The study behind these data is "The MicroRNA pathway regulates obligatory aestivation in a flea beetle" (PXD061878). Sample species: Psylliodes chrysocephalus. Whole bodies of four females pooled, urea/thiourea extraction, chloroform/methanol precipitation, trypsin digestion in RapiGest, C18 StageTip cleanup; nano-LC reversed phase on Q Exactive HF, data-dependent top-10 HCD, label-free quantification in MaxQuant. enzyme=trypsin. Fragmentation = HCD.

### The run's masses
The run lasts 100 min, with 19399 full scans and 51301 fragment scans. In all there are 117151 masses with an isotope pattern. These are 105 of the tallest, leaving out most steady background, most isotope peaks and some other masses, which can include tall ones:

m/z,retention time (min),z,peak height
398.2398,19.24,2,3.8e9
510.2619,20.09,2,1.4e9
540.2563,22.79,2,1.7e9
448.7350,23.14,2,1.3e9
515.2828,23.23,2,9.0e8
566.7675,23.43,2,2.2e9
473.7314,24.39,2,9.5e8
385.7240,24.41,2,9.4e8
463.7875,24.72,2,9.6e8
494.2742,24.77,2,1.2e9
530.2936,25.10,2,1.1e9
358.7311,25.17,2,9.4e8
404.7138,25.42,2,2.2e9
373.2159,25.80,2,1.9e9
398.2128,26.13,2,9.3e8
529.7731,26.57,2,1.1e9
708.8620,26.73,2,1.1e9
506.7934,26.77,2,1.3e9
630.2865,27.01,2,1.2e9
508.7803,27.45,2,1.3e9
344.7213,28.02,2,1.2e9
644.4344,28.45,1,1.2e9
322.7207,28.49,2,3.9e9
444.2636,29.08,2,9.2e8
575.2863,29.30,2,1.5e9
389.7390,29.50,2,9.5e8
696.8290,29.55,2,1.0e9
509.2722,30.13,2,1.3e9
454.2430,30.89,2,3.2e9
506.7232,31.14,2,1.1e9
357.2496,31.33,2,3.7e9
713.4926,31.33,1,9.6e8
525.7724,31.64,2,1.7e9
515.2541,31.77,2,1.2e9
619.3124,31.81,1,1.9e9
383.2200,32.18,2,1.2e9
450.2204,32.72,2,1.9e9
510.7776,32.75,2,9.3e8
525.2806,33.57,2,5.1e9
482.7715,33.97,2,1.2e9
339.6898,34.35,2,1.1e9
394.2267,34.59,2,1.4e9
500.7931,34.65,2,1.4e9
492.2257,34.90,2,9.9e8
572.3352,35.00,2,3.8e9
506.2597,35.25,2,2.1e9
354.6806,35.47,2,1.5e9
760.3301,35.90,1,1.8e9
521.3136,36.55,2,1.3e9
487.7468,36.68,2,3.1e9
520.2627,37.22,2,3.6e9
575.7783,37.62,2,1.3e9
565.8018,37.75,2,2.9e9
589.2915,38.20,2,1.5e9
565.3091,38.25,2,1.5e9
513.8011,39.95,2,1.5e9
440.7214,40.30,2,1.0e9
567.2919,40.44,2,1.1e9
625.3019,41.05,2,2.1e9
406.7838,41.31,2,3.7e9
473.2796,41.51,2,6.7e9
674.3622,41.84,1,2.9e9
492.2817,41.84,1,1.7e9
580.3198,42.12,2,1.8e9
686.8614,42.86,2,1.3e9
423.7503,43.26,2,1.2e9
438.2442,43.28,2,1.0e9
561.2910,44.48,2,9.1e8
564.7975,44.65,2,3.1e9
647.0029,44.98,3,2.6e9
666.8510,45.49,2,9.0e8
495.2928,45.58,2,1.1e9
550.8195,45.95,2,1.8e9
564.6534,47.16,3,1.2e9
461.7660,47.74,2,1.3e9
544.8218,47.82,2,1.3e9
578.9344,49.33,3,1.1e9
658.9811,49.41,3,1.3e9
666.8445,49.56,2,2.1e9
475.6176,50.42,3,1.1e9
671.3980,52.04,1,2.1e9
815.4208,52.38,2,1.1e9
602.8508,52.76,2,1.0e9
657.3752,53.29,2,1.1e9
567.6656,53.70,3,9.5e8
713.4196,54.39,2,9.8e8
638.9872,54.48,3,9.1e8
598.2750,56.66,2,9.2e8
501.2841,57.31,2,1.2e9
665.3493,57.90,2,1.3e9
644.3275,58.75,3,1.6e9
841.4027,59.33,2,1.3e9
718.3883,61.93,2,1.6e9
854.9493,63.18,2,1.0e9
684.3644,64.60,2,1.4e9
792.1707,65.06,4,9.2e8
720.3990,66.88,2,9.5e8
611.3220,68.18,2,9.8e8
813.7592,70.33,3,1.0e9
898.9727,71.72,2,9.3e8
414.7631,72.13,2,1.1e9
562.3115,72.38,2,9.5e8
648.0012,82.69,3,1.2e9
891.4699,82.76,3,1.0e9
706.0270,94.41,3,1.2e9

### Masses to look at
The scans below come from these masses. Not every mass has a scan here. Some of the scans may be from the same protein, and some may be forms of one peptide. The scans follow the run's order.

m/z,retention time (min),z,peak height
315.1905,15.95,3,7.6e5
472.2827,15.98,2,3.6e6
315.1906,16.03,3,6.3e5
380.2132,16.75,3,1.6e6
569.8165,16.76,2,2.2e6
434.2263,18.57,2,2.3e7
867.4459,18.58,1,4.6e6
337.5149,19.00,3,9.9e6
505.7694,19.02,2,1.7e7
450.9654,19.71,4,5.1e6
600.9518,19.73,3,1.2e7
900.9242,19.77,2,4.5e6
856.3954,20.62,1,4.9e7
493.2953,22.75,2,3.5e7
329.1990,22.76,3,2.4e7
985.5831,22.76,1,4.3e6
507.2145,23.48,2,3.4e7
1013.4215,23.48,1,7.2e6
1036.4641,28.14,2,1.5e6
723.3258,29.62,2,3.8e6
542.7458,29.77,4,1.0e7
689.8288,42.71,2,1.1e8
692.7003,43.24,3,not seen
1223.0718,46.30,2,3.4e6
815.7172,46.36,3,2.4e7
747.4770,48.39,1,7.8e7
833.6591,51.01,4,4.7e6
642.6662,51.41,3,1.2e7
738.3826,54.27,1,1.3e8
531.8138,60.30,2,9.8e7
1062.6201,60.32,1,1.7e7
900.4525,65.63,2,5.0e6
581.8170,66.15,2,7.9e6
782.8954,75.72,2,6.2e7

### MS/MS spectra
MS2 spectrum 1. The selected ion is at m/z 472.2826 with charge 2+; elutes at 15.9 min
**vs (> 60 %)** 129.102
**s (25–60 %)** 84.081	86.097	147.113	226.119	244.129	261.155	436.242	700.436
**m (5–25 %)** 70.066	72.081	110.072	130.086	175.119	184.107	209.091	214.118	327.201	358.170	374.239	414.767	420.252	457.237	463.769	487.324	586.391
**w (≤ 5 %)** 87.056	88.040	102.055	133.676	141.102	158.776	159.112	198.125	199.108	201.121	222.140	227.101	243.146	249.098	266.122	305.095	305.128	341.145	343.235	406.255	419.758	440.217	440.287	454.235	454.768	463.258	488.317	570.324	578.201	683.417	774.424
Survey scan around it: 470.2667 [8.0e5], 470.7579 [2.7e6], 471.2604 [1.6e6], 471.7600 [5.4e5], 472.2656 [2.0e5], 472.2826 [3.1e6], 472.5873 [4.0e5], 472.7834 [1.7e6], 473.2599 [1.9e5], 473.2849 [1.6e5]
Sequence: DKNVLINK (confident)
Protein: Calreticulin (PSYICH_LOCUS3617, A0A9P0CJQ3)
Fragment assignments:
ion	m/z
y1-H2O	129.102
b2-H2O	226.119
y2	261.155
b2	244.129
y1	147.113
imm K-NH3	84.081
y6	700.436
imm L/I	86.097
y4	487.324
y7²⁺	414.767
precursor-NH3²⁺	463.769
y3	374.239
y5	586.391
y1-NH3	130.086
int. NVL	327.201
b4	457.237
b3	358.170
int. NV	214.118
imm V	72.081
b2-NH3	227.101
y2-H2O	243.146
b5	570.324
imm N	87.056
b3-NH3	341.145
y7-NH3²⁺	406.255
a1	88.040
int. NVLI	440.287
b4-NH3	440.217

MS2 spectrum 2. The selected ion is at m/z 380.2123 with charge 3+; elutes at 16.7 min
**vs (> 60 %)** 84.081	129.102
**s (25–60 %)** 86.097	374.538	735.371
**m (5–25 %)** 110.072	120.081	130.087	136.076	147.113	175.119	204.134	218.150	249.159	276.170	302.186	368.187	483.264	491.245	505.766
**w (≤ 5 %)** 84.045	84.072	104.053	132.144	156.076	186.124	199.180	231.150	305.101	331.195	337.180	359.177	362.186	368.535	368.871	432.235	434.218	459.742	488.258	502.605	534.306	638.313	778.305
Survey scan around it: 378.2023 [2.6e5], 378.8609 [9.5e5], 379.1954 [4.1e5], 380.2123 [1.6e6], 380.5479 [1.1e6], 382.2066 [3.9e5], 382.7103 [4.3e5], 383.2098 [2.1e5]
Sequence: KFKPFGTEGK (confident)
Protein: Calreticulin (PSYICH_LOCUS3617, A0A9P0CJQ3)
Fragment assignments:
ion	m/z
imm K-NH3	84.081
y1-H2O	129.102
precursor-NH3³⁺	374.538
y7	735.371
y2	204.134
y1	147.113
imm F	120.081
y5	491.245
b2	276.170
y1-NH3	130.087
y7²⁺	368.187
y9²⁺	505.766
y2-H2O	186.124
y8²⁺	432.235
imm E-H2O	84.045
b8-NH3²⁺	459.742
y6	638.313
y7-H2O²⁺	359.177

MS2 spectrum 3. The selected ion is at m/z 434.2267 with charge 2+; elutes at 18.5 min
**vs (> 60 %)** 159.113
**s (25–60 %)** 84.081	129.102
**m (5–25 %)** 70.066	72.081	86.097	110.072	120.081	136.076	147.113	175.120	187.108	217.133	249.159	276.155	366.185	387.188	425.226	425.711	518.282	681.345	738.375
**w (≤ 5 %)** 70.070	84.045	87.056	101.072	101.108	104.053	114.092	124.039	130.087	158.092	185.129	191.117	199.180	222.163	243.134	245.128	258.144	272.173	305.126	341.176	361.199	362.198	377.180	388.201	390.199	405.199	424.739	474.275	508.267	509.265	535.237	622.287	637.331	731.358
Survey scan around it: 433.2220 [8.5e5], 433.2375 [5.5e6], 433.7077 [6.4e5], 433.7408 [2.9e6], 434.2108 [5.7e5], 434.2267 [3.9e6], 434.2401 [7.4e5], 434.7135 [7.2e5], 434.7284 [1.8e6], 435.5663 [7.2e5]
Sequence: SVYLEEK (confident)
Protein: Calreticulin (PSYICH_LOCUS3617, A0A9P0CJQ3)
Fragment assignments:
ion	m/z
a2	159.113
imm K-NH3	84.081
y1-H2O	129.102
b2	187.108
imm Y	136.076
y5	681.345
imm V	72.081
imm L/I	86.097
precursor-NH3²⁺	425.711
precursor-H2O²⁺	425.226
y4	518.282
y3-H2O	387.188
y2	276.155
y1	147.113
y3	405.199
y2-H2O	258.144
imm K	101.108
y5²⁺	341.176
imm E-H2O	84.045
int. LE	243.134
y1-NH3	130.087
int. YLEE	535.237

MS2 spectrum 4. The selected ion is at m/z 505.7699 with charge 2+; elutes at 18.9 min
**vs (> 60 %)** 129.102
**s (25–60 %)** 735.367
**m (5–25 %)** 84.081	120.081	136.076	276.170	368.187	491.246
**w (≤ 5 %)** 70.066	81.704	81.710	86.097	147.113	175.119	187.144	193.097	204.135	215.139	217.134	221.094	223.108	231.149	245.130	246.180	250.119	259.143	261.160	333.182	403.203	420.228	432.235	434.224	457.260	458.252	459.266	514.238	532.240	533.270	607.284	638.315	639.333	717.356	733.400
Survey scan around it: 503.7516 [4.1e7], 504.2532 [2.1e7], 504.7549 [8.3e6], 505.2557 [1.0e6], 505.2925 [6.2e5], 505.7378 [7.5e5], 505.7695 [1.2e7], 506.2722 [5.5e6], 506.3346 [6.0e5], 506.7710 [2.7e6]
Relative to scan 2, this peptide measures about 128.09 Da lighter. Recurring here: that scan's y1, y2, y5, y6, y7, y7²⁺ and y8²⁺.
Sequence: FKPFGTEGK (confident)
Protein: Calreticulin (PSYICH_LOCUS3617, A0A9P0CJQ3)
Fragment assignments:
ion	m/z
y1-H2O	129.102
y7	735.367
y7²⁺	368.187
b2	276.170
imm F	120.081
y5	491.246
imm K-NH3	84.081
y8²⁺	432.235
y6	638.315
y7-H2O	717.356
y2	204.135
imm P	70.066
y1	147.113
int. PFGTE	532.240
int. PF-CO	217.134
b2-NH3	259.143
int. PF	245.130
y4	434.224

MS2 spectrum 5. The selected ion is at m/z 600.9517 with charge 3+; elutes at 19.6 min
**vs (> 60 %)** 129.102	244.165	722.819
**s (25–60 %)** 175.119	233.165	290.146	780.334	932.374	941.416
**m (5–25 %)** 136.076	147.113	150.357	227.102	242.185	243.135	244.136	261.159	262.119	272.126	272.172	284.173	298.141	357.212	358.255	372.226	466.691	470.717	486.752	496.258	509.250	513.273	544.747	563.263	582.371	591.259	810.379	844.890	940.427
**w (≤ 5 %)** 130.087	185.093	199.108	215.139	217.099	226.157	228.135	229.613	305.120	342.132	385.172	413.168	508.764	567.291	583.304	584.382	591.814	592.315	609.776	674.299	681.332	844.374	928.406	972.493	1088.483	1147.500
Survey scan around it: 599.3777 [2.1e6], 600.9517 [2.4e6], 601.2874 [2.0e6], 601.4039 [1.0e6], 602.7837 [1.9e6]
Sequence: IKDPEASKPEDWDDR (confident)
Protein: Calreticulin (PSYICH_LOCUS3617, A0A9P0CJQ3)
Fragment assignments:
ion	m/z
y12²⁺	722.819
y7	932.374
y13²⁺	780.334
y2	290.146
y1	175.119
b3	357.212
b2	242.185
int. PEA	298.141
y7²⁺	466.691
int. DPE	342.132
y14²⁺	844.374
y11²⁺	674.299
b5	583.304
y9	1147.500
y10²⁺	609.776
int. DPEA	413.168
int. PEAS	385.172

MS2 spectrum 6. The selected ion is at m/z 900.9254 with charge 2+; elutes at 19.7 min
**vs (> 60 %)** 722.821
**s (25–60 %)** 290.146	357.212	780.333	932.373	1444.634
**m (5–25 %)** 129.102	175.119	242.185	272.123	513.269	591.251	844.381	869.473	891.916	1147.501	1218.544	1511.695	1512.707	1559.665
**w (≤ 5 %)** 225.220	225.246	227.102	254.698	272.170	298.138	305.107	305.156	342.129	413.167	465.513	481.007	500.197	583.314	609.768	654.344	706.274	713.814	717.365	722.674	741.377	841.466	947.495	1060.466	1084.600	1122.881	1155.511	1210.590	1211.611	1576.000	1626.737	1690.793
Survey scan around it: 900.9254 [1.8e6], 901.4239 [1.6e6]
Same neutral mass as scan 5, in a different charge state and at about the same time. The peaks in common include that scan's y1, y2, y7, y9, y10²⁺, y12²⁺, y13²⁺ and y14²⁺.
Sequence: IKDPEASKPEDWDDR (confident)
Protein: Calreticulin (PSYICH_LOCUS3617, A0A9P0CJQ3)
Fragment assignments:
ion	m/z
y12²⁺	722.821
y7	932.373
y2	290.146
y13²⁺	780.333
b3	357.212
y12	1444.634
y1	175.119
y4	591.251
b8	869.473
y9	1147.501
precursor-H2O²⁺	891.916
b13+i	1512.707
y10	1218.544
y14²⁺	844.381
int. PEASK	513.269
b2	242.185
y13	1559.665
b13	1511.695
b11	1210.590
y12-H2O²⁺	713.814
b6	654.344
int. PE	227.102
int. DPEA	413.167
y8	1060.466
y5	706.274
y10²⁺	609.768
b14	1626.737
int. DPE	342.129
b7	741.377
int. PEA	298.138
b5	583.314

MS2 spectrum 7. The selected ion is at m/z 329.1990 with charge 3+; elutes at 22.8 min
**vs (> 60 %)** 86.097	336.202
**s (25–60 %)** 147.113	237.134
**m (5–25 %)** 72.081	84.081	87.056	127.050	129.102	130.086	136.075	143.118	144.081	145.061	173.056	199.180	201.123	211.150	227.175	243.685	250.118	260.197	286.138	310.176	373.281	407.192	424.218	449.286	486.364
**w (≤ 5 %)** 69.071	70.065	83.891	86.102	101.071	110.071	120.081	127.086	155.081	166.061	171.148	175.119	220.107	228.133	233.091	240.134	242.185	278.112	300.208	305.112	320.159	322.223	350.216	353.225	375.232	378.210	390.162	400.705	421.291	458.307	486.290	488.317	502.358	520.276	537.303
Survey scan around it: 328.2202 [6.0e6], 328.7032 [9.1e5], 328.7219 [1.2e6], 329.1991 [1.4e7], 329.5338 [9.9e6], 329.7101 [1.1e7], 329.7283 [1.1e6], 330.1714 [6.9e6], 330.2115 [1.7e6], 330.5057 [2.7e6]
Sequence: VHVILNYK (confident)
Protein: Calreticulin (PSYICH_LOCUS3617, A0A9P0CJQ3)
Fragment assignments:
ion	m/z
imm L/I	86.097
b3	336.202
b2	237.134
y1	147.113
b4	449.286
y3	424.218
y1-H2O	129.102
y2	310.176
int. NY-CO	250.118
y3-NH3	407.192
y1-NH3	130.086
imm K-NH3	84.081
imm V	72.081
imm Y	136.075
int. IL-CO	199.180
int. IL	227.175
imm N	87.056
y6²⁺	375.232
y4	537.303
a4	421.291
y4-NH3	520.276
int. NY	278.112
imm H	110.071
int. LN	228.133
int. HVI	350.216

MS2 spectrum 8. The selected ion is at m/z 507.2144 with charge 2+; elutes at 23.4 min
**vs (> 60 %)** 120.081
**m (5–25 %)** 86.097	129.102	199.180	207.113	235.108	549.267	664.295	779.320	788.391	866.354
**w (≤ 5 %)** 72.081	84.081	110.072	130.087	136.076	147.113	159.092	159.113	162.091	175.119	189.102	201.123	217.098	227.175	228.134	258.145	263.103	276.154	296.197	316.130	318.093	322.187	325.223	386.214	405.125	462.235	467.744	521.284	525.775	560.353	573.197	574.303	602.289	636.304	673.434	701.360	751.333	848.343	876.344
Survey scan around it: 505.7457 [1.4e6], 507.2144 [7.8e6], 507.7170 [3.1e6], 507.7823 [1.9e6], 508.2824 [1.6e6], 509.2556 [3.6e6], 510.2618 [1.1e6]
Sequence: FSDDSWEK (confident)
Protein: Calreticulin (PSYICH_LOCUS3617, A0A9P0CJQ3)
Fragment assignments:
ion	m/z
imm F	120.081
y7	866.354
a2	207.113
y6	779.320
b2	235.108
y1-H2O	129.102
y4	549.267
y5	664.295
imm W	159.092
y2	276.154
y1	147.113
y2-H2O	258.145
b2-H2O	217.098
y3	462.235
y1-NH3	130.087
imm K-NH3	84.081
y7-H2O	848.343
int. SDD	318.093
int. SDDS	405.125
int. WE	316.130
Probable second peptide in the scan: LLSVSEPNR (2+, m/z 507.78): y1 175.119, b2 227.175, y3 386.214, y5 602.289, y6 701.360, y7 788.391

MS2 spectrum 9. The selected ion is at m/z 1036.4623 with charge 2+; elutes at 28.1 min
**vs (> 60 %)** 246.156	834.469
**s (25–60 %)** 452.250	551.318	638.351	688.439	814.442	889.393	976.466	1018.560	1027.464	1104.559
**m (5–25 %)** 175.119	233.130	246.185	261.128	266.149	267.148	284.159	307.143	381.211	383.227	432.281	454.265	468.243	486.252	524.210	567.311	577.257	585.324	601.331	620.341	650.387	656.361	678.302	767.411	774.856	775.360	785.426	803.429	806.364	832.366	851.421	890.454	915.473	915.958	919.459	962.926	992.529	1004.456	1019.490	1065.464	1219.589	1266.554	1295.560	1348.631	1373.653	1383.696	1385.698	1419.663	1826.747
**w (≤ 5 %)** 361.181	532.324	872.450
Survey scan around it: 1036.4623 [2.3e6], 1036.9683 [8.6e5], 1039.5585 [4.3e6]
Sequence: FFNDEAEDKGIQTSEDAR (confident)
Protein: Calreticulin (PSYICH_LOCUS3617, A0A9P0CJQ3)
Fragment assignments:
ion	m/z
y2	246.156
y9	976.466
precursor-H2O²⁺	1027.464
y10	1104.559
y16²⁺	889.393
y11	1219.589
y7	806.364
y13	1419.663
y6	678.302
y1	175.119
b16	1826.747
y14²⁺+i	775.360
y12	1348.631
y14²⁺	774.856
y15²⁺	832.366
y17²⁺	962.926
a2	267.148
b4	524.210
b11	1266.554
y5	577.257
y3	361.181

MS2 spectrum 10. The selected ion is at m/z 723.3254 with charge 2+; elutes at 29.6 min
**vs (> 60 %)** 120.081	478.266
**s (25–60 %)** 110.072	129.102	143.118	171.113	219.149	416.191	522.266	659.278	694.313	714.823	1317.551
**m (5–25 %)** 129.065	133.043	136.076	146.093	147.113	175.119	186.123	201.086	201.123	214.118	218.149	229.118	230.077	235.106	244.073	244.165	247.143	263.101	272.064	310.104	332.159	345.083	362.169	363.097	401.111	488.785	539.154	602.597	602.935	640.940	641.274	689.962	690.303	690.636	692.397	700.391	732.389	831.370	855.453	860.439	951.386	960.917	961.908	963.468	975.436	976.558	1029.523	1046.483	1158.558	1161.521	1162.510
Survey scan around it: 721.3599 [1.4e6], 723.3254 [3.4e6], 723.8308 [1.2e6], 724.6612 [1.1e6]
Sequence: KPEEMHGDSPYR (leaning)
Protein: Calreticulin (PSYICH_LOCUS3617, A0A9P0CJQ3), if the peptide is right
Fragment assignments:
ion	m/z
y4	522.266
precursor-NH3²⁺	714.823
y11	1317.551
y11²⁺	659.278
y6	694.313
imm H	110.072
y7²⁺	416.191
y1	175.119
imm Y	136.076
y7	831.370

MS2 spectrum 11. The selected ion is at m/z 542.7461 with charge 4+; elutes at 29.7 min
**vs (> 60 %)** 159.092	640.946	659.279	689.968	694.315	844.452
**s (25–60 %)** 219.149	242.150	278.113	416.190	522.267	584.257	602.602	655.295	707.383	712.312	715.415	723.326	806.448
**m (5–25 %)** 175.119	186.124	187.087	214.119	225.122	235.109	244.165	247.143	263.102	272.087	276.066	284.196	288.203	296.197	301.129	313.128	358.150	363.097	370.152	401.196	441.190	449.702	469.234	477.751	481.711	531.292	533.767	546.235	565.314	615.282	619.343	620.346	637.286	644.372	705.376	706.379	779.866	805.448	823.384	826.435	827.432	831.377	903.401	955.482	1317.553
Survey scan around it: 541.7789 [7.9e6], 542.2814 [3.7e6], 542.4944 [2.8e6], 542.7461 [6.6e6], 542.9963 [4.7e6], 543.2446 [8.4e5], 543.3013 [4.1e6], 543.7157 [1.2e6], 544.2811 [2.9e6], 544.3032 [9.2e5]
Sequence: VFDC[+57.0215]SLKPEEMHGDSPYR selected as M+1 (confident)
Protein: Calreticulin (PSYICH_LOCUS3617, A0A9P0CJQ3)
Fragment assignments:
ion	m/z
y17³⁺	689.968
y16³⁺	640.946
y11²⁺	659.279
y6	694.315
a2	219.149
y15³⁺	602.602
y4	522.267
y7²⁺	416.190
y12²⁺	723.326
y1	175.119
y14²⁺	823.384
y7	831.377
y11	1317.553
y8²⁺	481.711
int. FD	263.102
int. FD-CO	235.109
int. DC[+57.0215]S	363.097
int. DC[+57.0215]	276.066
b2	247.143
y9²⁺	546.235
y13²⁺	779.866
y15²⁺	903.401

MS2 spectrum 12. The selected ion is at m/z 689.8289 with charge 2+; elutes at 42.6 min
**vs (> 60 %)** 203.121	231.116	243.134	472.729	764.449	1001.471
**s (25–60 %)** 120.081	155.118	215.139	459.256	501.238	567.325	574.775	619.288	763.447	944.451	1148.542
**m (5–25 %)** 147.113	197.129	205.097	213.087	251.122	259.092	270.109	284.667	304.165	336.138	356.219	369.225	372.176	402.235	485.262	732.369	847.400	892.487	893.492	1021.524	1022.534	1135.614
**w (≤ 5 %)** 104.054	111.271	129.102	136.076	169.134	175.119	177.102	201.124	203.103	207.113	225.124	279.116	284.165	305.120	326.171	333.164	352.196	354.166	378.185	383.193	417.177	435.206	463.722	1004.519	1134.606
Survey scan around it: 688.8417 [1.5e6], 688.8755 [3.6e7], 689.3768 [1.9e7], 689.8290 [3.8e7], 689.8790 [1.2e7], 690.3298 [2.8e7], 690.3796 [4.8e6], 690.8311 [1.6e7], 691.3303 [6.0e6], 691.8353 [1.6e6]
Sequence: VMFGPDIC[+57.0215]GPGTK (confident)
Protein: Calreticulin (PSYICH_LOCUS3617, A0A9P0CJQ3)
Fragment assignments:
ion	m/z
a2	203.121
b2	231.116
y9²⁺	472.729
y10	1001.471
y11	1148.542
y9	944.451
y6	619.288
imm F	120.081
y10²⁺	501.238
y11²⁺	574.775
y5	459.256
y7	732.369
y4	402.235
int. MF-CO	251.122
y8	847.400
int. FG	205.097
int. PD	213.087
int. GPD	270.109
int. MFG	336.138
y1	147.113
int. MF	279.116
b3	378.185
int. FGPD	417.177
imm M	104.054
y1-H2O	129.102
int. FG-CO	177.102
y9-H2O²⁺	463.722
b4	435.206
int. PDI	326.171
int. GPDI	383.193

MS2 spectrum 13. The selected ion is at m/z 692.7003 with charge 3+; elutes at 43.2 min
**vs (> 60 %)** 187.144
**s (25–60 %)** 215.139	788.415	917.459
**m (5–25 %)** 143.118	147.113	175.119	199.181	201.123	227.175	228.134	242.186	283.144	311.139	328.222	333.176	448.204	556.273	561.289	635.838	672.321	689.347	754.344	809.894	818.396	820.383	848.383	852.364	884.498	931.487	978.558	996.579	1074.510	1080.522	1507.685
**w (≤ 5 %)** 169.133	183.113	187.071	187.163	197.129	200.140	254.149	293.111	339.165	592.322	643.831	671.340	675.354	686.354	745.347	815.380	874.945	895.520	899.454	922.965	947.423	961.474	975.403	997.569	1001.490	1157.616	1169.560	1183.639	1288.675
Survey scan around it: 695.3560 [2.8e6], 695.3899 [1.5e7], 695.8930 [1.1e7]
Sequence: TLIIKPDNTYEVQIDGEK (confident)
Protein: Calreticulin (PSYICH_LOCUS3617, A0A9P0CJQ3)
Fragment assignments:
ion	m/z
a2	187.144
b2	215.139
y8	917.459
y7	788.415
y13	1507.685
y6	689.347
y14²⁺	818.396
y4	448.204
b3	328.222
y3	333.176
y16²⁺	931.487
y9	1080.522
y5	561.289
int. LI-CO	199.181
y1	147.113
b9	996.579
y13²⁺	754.344
y6-NH3	672.321
int. IK	242.186
b9-H2O	978.558
int. LI	227.175
int. VQ	228.134
b11-H2O²⁺	635.838
int. VQ-CO	200.140
y13-H2O²⁺	745.347
b8	895.520
int. YE	293.111
y15²⁺	874.945
y8-H2O	899.454
y16-NH3²⁺	922.965
b2-H2O	197.129
int. GE	187.071
y6-H2O	671.340
b11	1288.675

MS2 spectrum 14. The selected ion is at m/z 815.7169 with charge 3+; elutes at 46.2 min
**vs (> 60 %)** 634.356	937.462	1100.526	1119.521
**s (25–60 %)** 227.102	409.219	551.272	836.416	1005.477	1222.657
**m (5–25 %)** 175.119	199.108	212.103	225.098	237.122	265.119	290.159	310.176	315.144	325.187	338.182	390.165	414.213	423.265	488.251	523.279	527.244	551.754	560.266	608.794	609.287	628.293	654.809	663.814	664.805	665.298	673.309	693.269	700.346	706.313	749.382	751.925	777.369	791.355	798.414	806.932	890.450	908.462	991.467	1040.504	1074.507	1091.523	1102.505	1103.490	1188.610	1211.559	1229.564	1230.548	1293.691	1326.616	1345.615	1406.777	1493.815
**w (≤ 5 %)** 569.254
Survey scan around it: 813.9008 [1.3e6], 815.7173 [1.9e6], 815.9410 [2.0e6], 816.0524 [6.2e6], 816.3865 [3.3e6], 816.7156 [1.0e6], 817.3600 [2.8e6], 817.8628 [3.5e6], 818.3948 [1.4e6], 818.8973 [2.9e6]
Sequence: GAWVHPEIDNPEYTSDPNLYK (confident)
Protein: Calreticulin (PSYICH_LOCUS3617, A0A9P0CJQ3)
Fragment assignments:
ion	m/z
b10	1119.521
y5	634.356
y9	1100.526
y8	937.462
int. PE	227.102
y7	836.416
b5	551.272
b9	1005.477
b12	1345.615
y11²⁺	663.814
int. PE-CO	199.108
y6	749.382
y2	310.176
int. NP	212.103
y11-H2O²⁺	654.809
a5	523.279
int. PNL	325.187
y10	1229.564
b10²⁺	560.266
b8	890.450
b3	315.144
b12-NH3²⁺	664.805
int. PEY	390.165
b11²⁺	608.794
y11	1326.616
b7	777.369
a10	1091.523
b4	414.213
b12²⁺	673.309
y10-H2O	1211.559
int. YT-CO	237.122
b10-NH3²⁺	551.754
int. YT	265.119
int. PNLY	488.251
int. PEYTSD	693.269
int. PEIDN	569.254

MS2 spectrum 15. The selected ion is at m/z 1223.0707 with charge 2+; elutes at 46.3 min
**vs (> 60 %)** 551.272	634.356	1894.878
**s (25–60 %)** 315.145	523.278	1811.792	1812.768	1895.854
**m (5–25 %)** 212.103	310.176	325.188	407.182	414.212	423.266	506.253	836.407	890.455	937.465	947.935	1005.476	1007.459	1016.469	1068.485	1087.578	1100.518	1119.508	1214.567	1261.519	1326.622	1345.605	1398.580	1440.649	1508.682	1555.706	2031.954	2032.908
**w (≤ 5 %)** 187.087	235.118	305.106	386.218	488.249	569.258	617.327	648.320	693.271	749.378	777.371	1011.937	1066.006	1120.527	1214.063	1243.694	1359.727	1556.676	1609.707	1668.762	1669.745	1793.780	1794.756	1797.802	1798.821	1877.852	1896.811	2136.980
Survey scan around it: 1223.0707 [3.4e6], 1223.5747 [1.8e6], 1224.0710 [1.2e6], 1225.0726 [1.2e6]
Same neutral mass as scan 14, in a different charge state and at about the same time. Shared peaks include that scan's b12, y2, y5, y6, y7, y8, y9 and y11.
Sequence: GAWVHPEIDNPEYTSDPNLYK (confident)
Protein: Calreticulin (PSYICH_LOCUS3617, A0A9P0CJQ3)
Fragment assignments:
ion	m/z
y5	634.356
b5	551.272
y16	1894.878
b16	1811.792
a5	523.278
b3	315.145
y17²⁺	1016.469
b9	1005.476
y2	310.176
b4	414.212
y11	1326.622
y12	1440.649
b10	1119.508
int. PNL	325.188
int. NP	212.103
b13	1508.682
b12	1345.605
precursor-NH3²⁺	1214.567
y8	937.465
y17	2031.954
y3	423.266
y13	1555.706
y16²⁺	947.935
y17-H2O²⁺	1007.459
y9	1100.518
b8	890.455
y7	836.407
b19²⁺	1068.485
y6	749.378
int. PNLY	488.249
int. HP	235.118
a4	386.218
y16-NH3	1877.852
int. PEYTSD	693.271
precursor-H2O²⁺	1214.063
b16-NH3	1794.756
b7	777.371
b14	1609.707
y14	1668.762
y18²⁺	1066.006
y15	1797.802
b18²⁺	1011.937
y5-NH3	617.327
int. PEIDN	569.258
b16-H2O	1793.780
b6	648.320

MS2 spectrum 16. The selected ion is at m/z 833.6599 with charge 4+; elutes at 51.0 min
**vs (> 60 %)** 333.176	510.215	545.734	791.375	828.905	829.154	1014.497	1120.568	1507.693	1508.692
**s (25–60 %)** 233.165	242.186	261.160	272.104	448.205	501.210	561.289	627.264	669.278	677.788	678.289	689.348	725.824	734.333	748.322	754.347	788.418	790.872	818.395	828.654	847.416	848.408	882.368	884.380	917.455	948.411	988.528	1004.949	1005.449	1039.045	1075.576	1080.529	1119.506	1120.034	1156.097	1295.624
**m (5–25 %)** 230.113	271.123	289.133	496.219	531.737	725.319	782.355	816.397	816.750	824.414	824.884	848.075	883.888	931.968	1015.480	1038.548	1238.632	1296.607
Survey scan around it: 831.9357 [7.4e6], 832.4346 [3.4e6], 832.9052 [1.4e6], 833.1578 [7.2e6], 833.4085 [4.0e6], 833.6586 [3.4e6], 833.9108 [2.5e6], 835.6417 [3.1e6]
Sequence: C[+57.0215]KDDVYTHAYTLIIKPDNTYEVQIDGEK selected as M+3 (confident)
Protein: Calreticulin (PSYICH_LOCUS3617, A0A9P0CJQ3)
Fragment assignments:
ion	m/z
y13+i	1508.692
y13	1507.693
b9²⁺	545.734
precursor-NH3⁴⁺+i	828.905
b13²⁺+i	791.375
precursor-NH3⁴⁺+2i	829.154
b8²⁺	510.215
y3	333.176
precursor-NH3⁴⁺	828.654
y8	917.455
y18²⁺+i	1039.045
y13²⁺	754.347
b12²⁺	734.333
y7	788.418
b13²⁺	790.872
b7	882.368
y9	1080.529
b11²⁺+i	678.289
y6	689.348
b11²⁺	677.788
y4	448.205
y14²⁺	818.395
b11-NH3²⁺	669.278
b12-NH3²⁺	725.824
y5	561.289
b2-NH3	272.104
b10²⁺	627.264
int. IK	242.186
y11	1295.624
b8-H2O²⁺	501.210
b14²⁺	847.416
y18²⁺	1038.548
b2-H2O	271.123
b12-H2O²⁺	725.319
b2	289.133
b13-NH3²⁺	782.355

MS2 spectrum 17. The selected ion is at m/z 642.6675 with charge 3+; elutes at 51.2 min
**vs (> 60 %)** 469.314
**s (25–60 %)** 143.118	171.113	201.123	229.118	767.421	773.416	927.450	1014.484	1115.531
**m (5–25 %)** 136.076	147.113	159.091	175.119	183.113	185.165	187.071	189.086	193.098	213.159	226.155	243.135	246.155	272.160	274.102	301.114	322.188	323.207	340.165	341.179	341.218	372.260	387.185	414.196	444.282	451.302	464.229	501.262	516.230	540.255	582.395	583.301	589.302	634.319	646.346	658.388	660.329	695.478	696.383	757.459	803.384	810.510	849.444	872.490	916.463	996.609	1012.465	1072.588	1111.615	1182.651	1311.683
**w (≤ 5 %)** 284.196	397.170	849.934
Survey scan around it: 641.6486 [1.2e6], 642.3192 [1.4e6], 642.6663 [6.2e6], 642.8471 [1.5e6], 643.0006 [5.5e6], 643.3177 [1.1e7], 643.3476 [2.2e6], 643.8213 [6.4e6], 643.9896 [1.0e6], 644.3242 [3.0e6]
Sequence: VESGELEADWDLLPPKK (confident)
Protein: Calreticulin (PSYICH_LOCUS3617, A0A9P0CJQ3)
Fragment assignments:
ion	m/z
y4	469.314
a2	201.123
b2	229.118
int. ESG	274.102
y10	1182.651
imm W	159.091
int. PPK	323.207
y3	372.260
y5	582.395
y11	1311.683
y7	810.510
y15²⁺	849.444
y1	147.113
y9	1111.615
int. SGEL	387.185
y6	695.478
y4-H2O	451.302
Probable second peptide in the scan: AVTSC[+57.0215]ALNFFR (2+, m/z 643.32): b2 171.113, y1 175.119, b3 272.160, y2 322.188, y4 583.301, y5 696.383, y6 767.421, y7 927.450, y8 1014.484, y9 1115.531

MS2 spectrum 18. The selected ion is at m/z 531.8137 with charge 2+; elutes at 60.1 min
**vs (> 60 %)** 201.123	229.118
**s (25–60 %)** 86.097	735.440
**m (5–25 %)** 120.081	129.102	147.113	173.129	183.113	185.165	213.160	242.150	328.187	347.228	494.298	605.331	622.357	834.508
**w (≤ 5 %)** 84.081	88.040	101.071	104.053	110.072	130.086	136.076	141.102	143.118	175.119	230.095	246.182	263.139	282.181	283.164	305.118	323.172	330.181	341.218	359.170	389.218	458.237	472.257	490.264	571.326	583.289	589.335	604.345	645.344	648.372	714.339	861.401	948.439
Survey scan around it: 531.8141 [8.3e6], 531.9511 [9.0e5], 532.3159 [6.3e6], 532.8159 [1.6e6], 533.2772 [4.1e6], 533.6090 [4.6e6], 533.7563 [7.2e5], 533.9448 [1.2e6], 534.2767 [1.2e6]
Sequence: DLVIQFTVK (confident)
Protein: Calreticulin (PSYICH_LOCUS3617, A0A9P0CJQ3)
Fragment assignments:
ion	m/z
a2	201.123
b2	229.118
imm L/I	86.097
y6	735.440
y7	834.508
y5	622.357
int. LV-CO	185.165
imm F	120.081
b3	328.187
y1	147.113
y4	494.298
int. IQ	242.150
y3	347.228
y5-NH3	605.331
y1-H2O	129.102
int. LV	213.160
y2	246.182
int. VIQ	341.218
y1-NH3	130.086
imm K-NH3	84.081
a1	88.040
int. IQFT	490.264
y5-H2O	604.345
imm Q	101.071
int. IQF	389.218

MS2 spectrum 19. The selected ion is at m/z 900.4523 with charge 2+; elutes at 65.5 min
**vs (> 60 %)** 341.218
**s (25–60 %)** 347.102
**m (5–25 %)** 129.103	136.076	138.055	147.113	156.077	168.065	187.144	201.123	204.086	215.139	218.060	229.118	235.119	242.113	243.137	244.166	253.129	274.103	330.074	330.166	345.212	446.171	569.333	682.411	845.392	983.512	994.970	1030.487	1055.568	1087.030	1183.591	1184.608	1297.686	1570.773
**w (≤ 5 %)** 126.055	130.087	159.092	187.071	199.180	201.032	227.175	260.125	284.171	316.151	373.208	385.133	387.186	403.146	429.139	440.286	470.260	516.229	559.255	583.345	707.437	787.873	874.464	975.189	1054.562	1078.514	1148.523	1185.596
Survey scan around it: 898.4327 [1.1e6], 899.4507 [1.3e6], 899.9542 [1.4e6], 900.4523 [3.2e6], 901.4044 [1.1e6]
Sequence: VESGELEADWDLLPPK selected as M+2 (confident)
Protein: Calreticulin (PSYICH_LOCUS3617, A0A9P0CJQ3)
Fragment assignments:
ion	m/z
y3	341.218
b2	229.118
a2	201.123
y2	244.166
int. ESG	274.103
y9+i	1055.568
y1	147.113
y1-H2O	129.103
y10	1183.591
y8	983.512
y6	682.411
y9	1054.562
y1-NH3	130.087
imm W	159.092
b3	316.151
int. SGEL	387.186
int. ESGE	403.146

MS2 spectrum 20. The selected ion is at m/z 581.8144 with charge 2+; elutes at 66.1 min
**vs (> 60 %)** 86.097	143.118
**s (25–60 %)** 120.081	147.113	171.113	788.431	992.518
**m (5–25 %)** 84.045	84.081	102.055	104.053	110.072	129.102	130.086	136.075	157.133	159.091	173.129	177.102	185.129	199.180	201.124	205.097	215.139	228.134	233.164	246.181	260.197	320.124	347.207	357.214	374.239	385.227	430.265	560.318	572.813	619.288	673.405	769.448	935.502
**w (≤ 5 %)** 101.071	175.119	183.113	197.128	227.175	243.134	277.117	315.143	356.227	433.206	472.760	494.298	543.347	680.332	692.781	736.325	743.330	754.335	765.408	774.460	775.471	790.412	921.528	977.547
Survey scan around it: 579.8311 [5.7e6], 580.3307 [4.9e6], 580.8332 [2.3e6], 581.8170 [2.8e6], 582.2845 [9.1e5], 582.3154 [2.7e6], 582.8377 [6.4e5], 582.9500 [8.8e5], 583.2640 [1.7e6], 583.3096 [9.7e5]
Sequence: GLGFDLWQVK (confident)
Protein: Calreticulin (PSYICH_LOCUS3617, A0A9P0CJQ3)
Fragment assignments:
ion	m/z
imm L/I	86.097
a2	143.118
imm F	120.081
b2	171.113
y8	992.518
y6	788.431
y1	147.113
b3	228.134
int. GF-CO	177.102
y1-H2O	129.102
y4	560.318
imm W	159.091
y5	673.405
y3	374.239
y2	246.181
int. GFD	320.124
y1-NH3	130.086
imm K-NH3	84.081
y7	935.502
int. GF	205.097
imm Q-NH3	84.045
y3-NH3	357.214
precursor-H2O²⁺	572.813
int. WQ	315.143
imm Q	101.071
int. LGFD	433.206
y3-H2O	356.227

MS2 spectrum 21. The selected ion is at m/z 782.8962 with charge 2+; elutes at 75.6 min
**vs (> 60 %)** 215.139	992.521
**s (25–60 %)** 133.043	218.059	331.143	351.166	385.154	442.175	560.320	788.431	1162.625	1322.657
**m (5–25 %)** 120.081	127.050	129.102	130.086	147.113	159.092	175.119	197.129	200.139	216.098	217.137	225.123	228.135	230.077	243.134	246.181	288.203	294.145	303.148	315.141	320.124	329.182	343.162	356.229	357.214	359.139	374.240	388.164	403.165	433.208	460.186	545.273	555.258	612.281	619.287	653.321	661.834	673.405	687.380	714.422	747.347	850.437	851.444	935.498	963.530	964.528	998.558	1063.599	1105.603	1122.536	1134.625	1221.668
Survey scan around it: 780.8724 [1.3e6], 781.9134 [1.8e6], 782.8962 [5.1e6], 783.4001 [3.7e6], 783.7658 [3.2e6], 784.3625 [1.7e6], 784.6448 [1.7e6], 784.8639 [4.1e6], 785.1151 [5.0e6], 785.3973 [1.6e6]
Against scan 20, this peptide measures about 402.16 Da heavier. Shared peaks include that scan's y1, y2, y3, y4, y5, y6, y7 and y8.
Sequence: EIC[+57.0215]GLGFDLWQVK (confident)
Protein: Calreticulin (PSYICH_LOCUS3617, A0A9P0CJQ3)
Fragment assignments:
ion	m/z
y8	992.521
a2	215.139
imm C(cam)	133.043
b4-H2O	442.175
int. C[+57.0215]G	218.059
y10	1162.625
int. IC[+57.0215]G	331.143
b3-H2O	385.154
y4	560.320
y11	1322.657
y6	788.431
y3	374.240
b4	460.186
y5	673.405
y1	147.113
y7	935.498
y9	1105.603
b2	243.134
y2	246.181
y3-NH3	357.214
b2-H2O	225.123
imm F	120.081
y3-H2O	356.229
y1-H2O	129.102
y1-NH3	130.086
int. LGFD	433.208
imm W	159.092
b3	403.165
int. QV	228.135
b5-H2O	555.258
y11²⁺	661.834
int. GFD	320.124
int. QV-CO	200.139
b6-H2O	612.281
y11-NH3²⁺	653.321
int. C[+57.0215]GLG	388.164
Probable second peptide in the scan: DNLSAVLYGINDLR (2+, m/z 781.91): y1 175.119, b2 230.077, y2 288.203, b3 343.162, y6 687.380, y7 850.437, y8 963.530

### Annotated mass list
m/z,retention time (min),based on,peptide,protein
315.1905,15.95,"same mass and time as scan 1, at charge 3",DKNVLINK,Calreticulin (A0A9P0CJQ3)
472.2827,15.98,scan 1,DKNVLINK,Calreticulin (A0A9P0CJQ3)
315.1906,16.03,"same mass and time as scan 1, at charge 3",DKNVLINK,Calreticulin (A0A9P0CJQ3)
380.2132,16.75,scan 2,KFKPFGTEGK,Calreticulin (A0A9P0CJQ3)
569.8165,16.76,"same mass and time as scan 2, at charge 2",KFKPFGTEGK,Calreticulin (A0A9P0CJQ3)
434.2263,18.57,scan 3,SVYLEEK,Calreticulin (A0A9P0CJQ3)
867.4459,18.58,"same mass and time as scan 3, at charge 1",SVYLEEK,Calreticulin (A0A9P0CJQ3)
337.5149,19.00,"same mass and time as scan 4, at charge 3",FKPFGTEGK,Calreticulin (A0A9P0CJQ3)
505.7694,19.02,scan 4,FKPFGTEGK,Calreticulin (A0A9P0CJQ3)
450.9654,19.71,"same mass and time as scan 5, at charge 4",IKDPEASKPEDWDDR,Calreticulin (A0A9P0CJQ3)
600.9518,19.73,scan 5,IKDPEASKPEDWDDR,Calreticulin (A0A9P0CJQ3)
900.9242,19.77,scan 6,IKDPEASKPEDWDDR,Calreticulin (A0A9P0CJQ3)
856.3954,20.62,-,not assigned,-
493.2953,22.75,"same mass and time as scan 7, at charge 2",VHVILNYK,Calreticulin (A0A9P0CJQ3)
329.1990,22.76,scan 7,VHVILNYK,Calreticulin (A0A9P0CJQ3)
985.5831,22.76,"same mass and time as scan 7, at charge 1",VHVILNYK,Calreticulin (A0A9P0CJQ3)
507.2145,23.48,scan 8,FSDDSWEK,Calreticulin (A0A9P0CJQ3)
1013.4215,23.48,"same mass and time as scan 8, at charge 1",FSDDSWEK,Calreticulin (A0A9P0CJQ3)
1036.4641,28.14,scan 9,FFNDEAEDKGIQTSEDAR,Calreticulin (A0A9P0CJQ3)
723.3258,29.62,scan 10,KPEEMHGDSPYR (uncertain),"Calreticulin (A0A9P0CJQ3), if the peptide is right"
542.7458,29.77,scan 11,VFDC[+57.0215]SLKPEEMHGDSPYR selected as M+1,Calreticulin (A0A9P0CJQ3)
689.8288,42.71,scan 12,VMFGPDIC[+57.0215]GPGTK,Calreticulin (A0A9P0CJQ3)
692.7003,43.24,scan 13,TLIIKPDNTYEVQIDGEK,Calreticulin (A0A9P0CJQ3)
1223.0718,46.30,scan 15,GAWVHPEIDNPEYTSDPNLYK,Calreticulin (A0A9P0CJQ3)
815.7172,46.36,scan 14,GAWVHPEIDNPEYTSDPNLYK,Calreticulin (A0A9P0CJQ3)
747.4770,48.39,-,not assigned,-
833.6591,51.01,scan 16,C[+57.0215]KDDVYTHAYTLIIKPDNTYEVQIDGEK selected as M+3,Calreticulin (A0A9P0CJQ3)
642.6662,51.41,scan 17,VESGELEADWDLLPPKK,Calreticulin (A0A9P0CJQ3)
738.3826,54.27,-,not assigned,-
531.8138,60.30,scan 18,DLVIQFTVK,Calreticulin (A0A9P0CJQ3)
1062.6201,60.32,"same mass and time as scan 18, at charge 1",DLVIQFTVK,Calreticulin (A0A9P0CJQ3)
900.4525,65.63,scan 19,VESGELEADWDLLPPK selected as M+2,Calreticulin (A0A9P0CJQ3)
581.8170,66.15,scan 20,GLGFDLWQVK,Calreticulin (A0A9P0CJQ3)
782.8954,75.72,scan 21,EIC[+57.0215]GLGFDLWQVK,Calreticulin (A0A9P0CJQ3)

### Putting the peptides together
- Scans 1, 2, 3, 4, 5, 6, 7, 8, 9, 11, 12, 13, 14, 15, 16, 17, 18, 19, 20 and 21: 18 peptides of Calreticulin (PSYICH_LOCUS3617, A0A9P0CJQ3). These scans cover residues 19-33, 55-72, 79-97, 111-141, 143-158, 162-221, 286-306 and 309-321 of its 401 residues. Scan 10 may belong here too.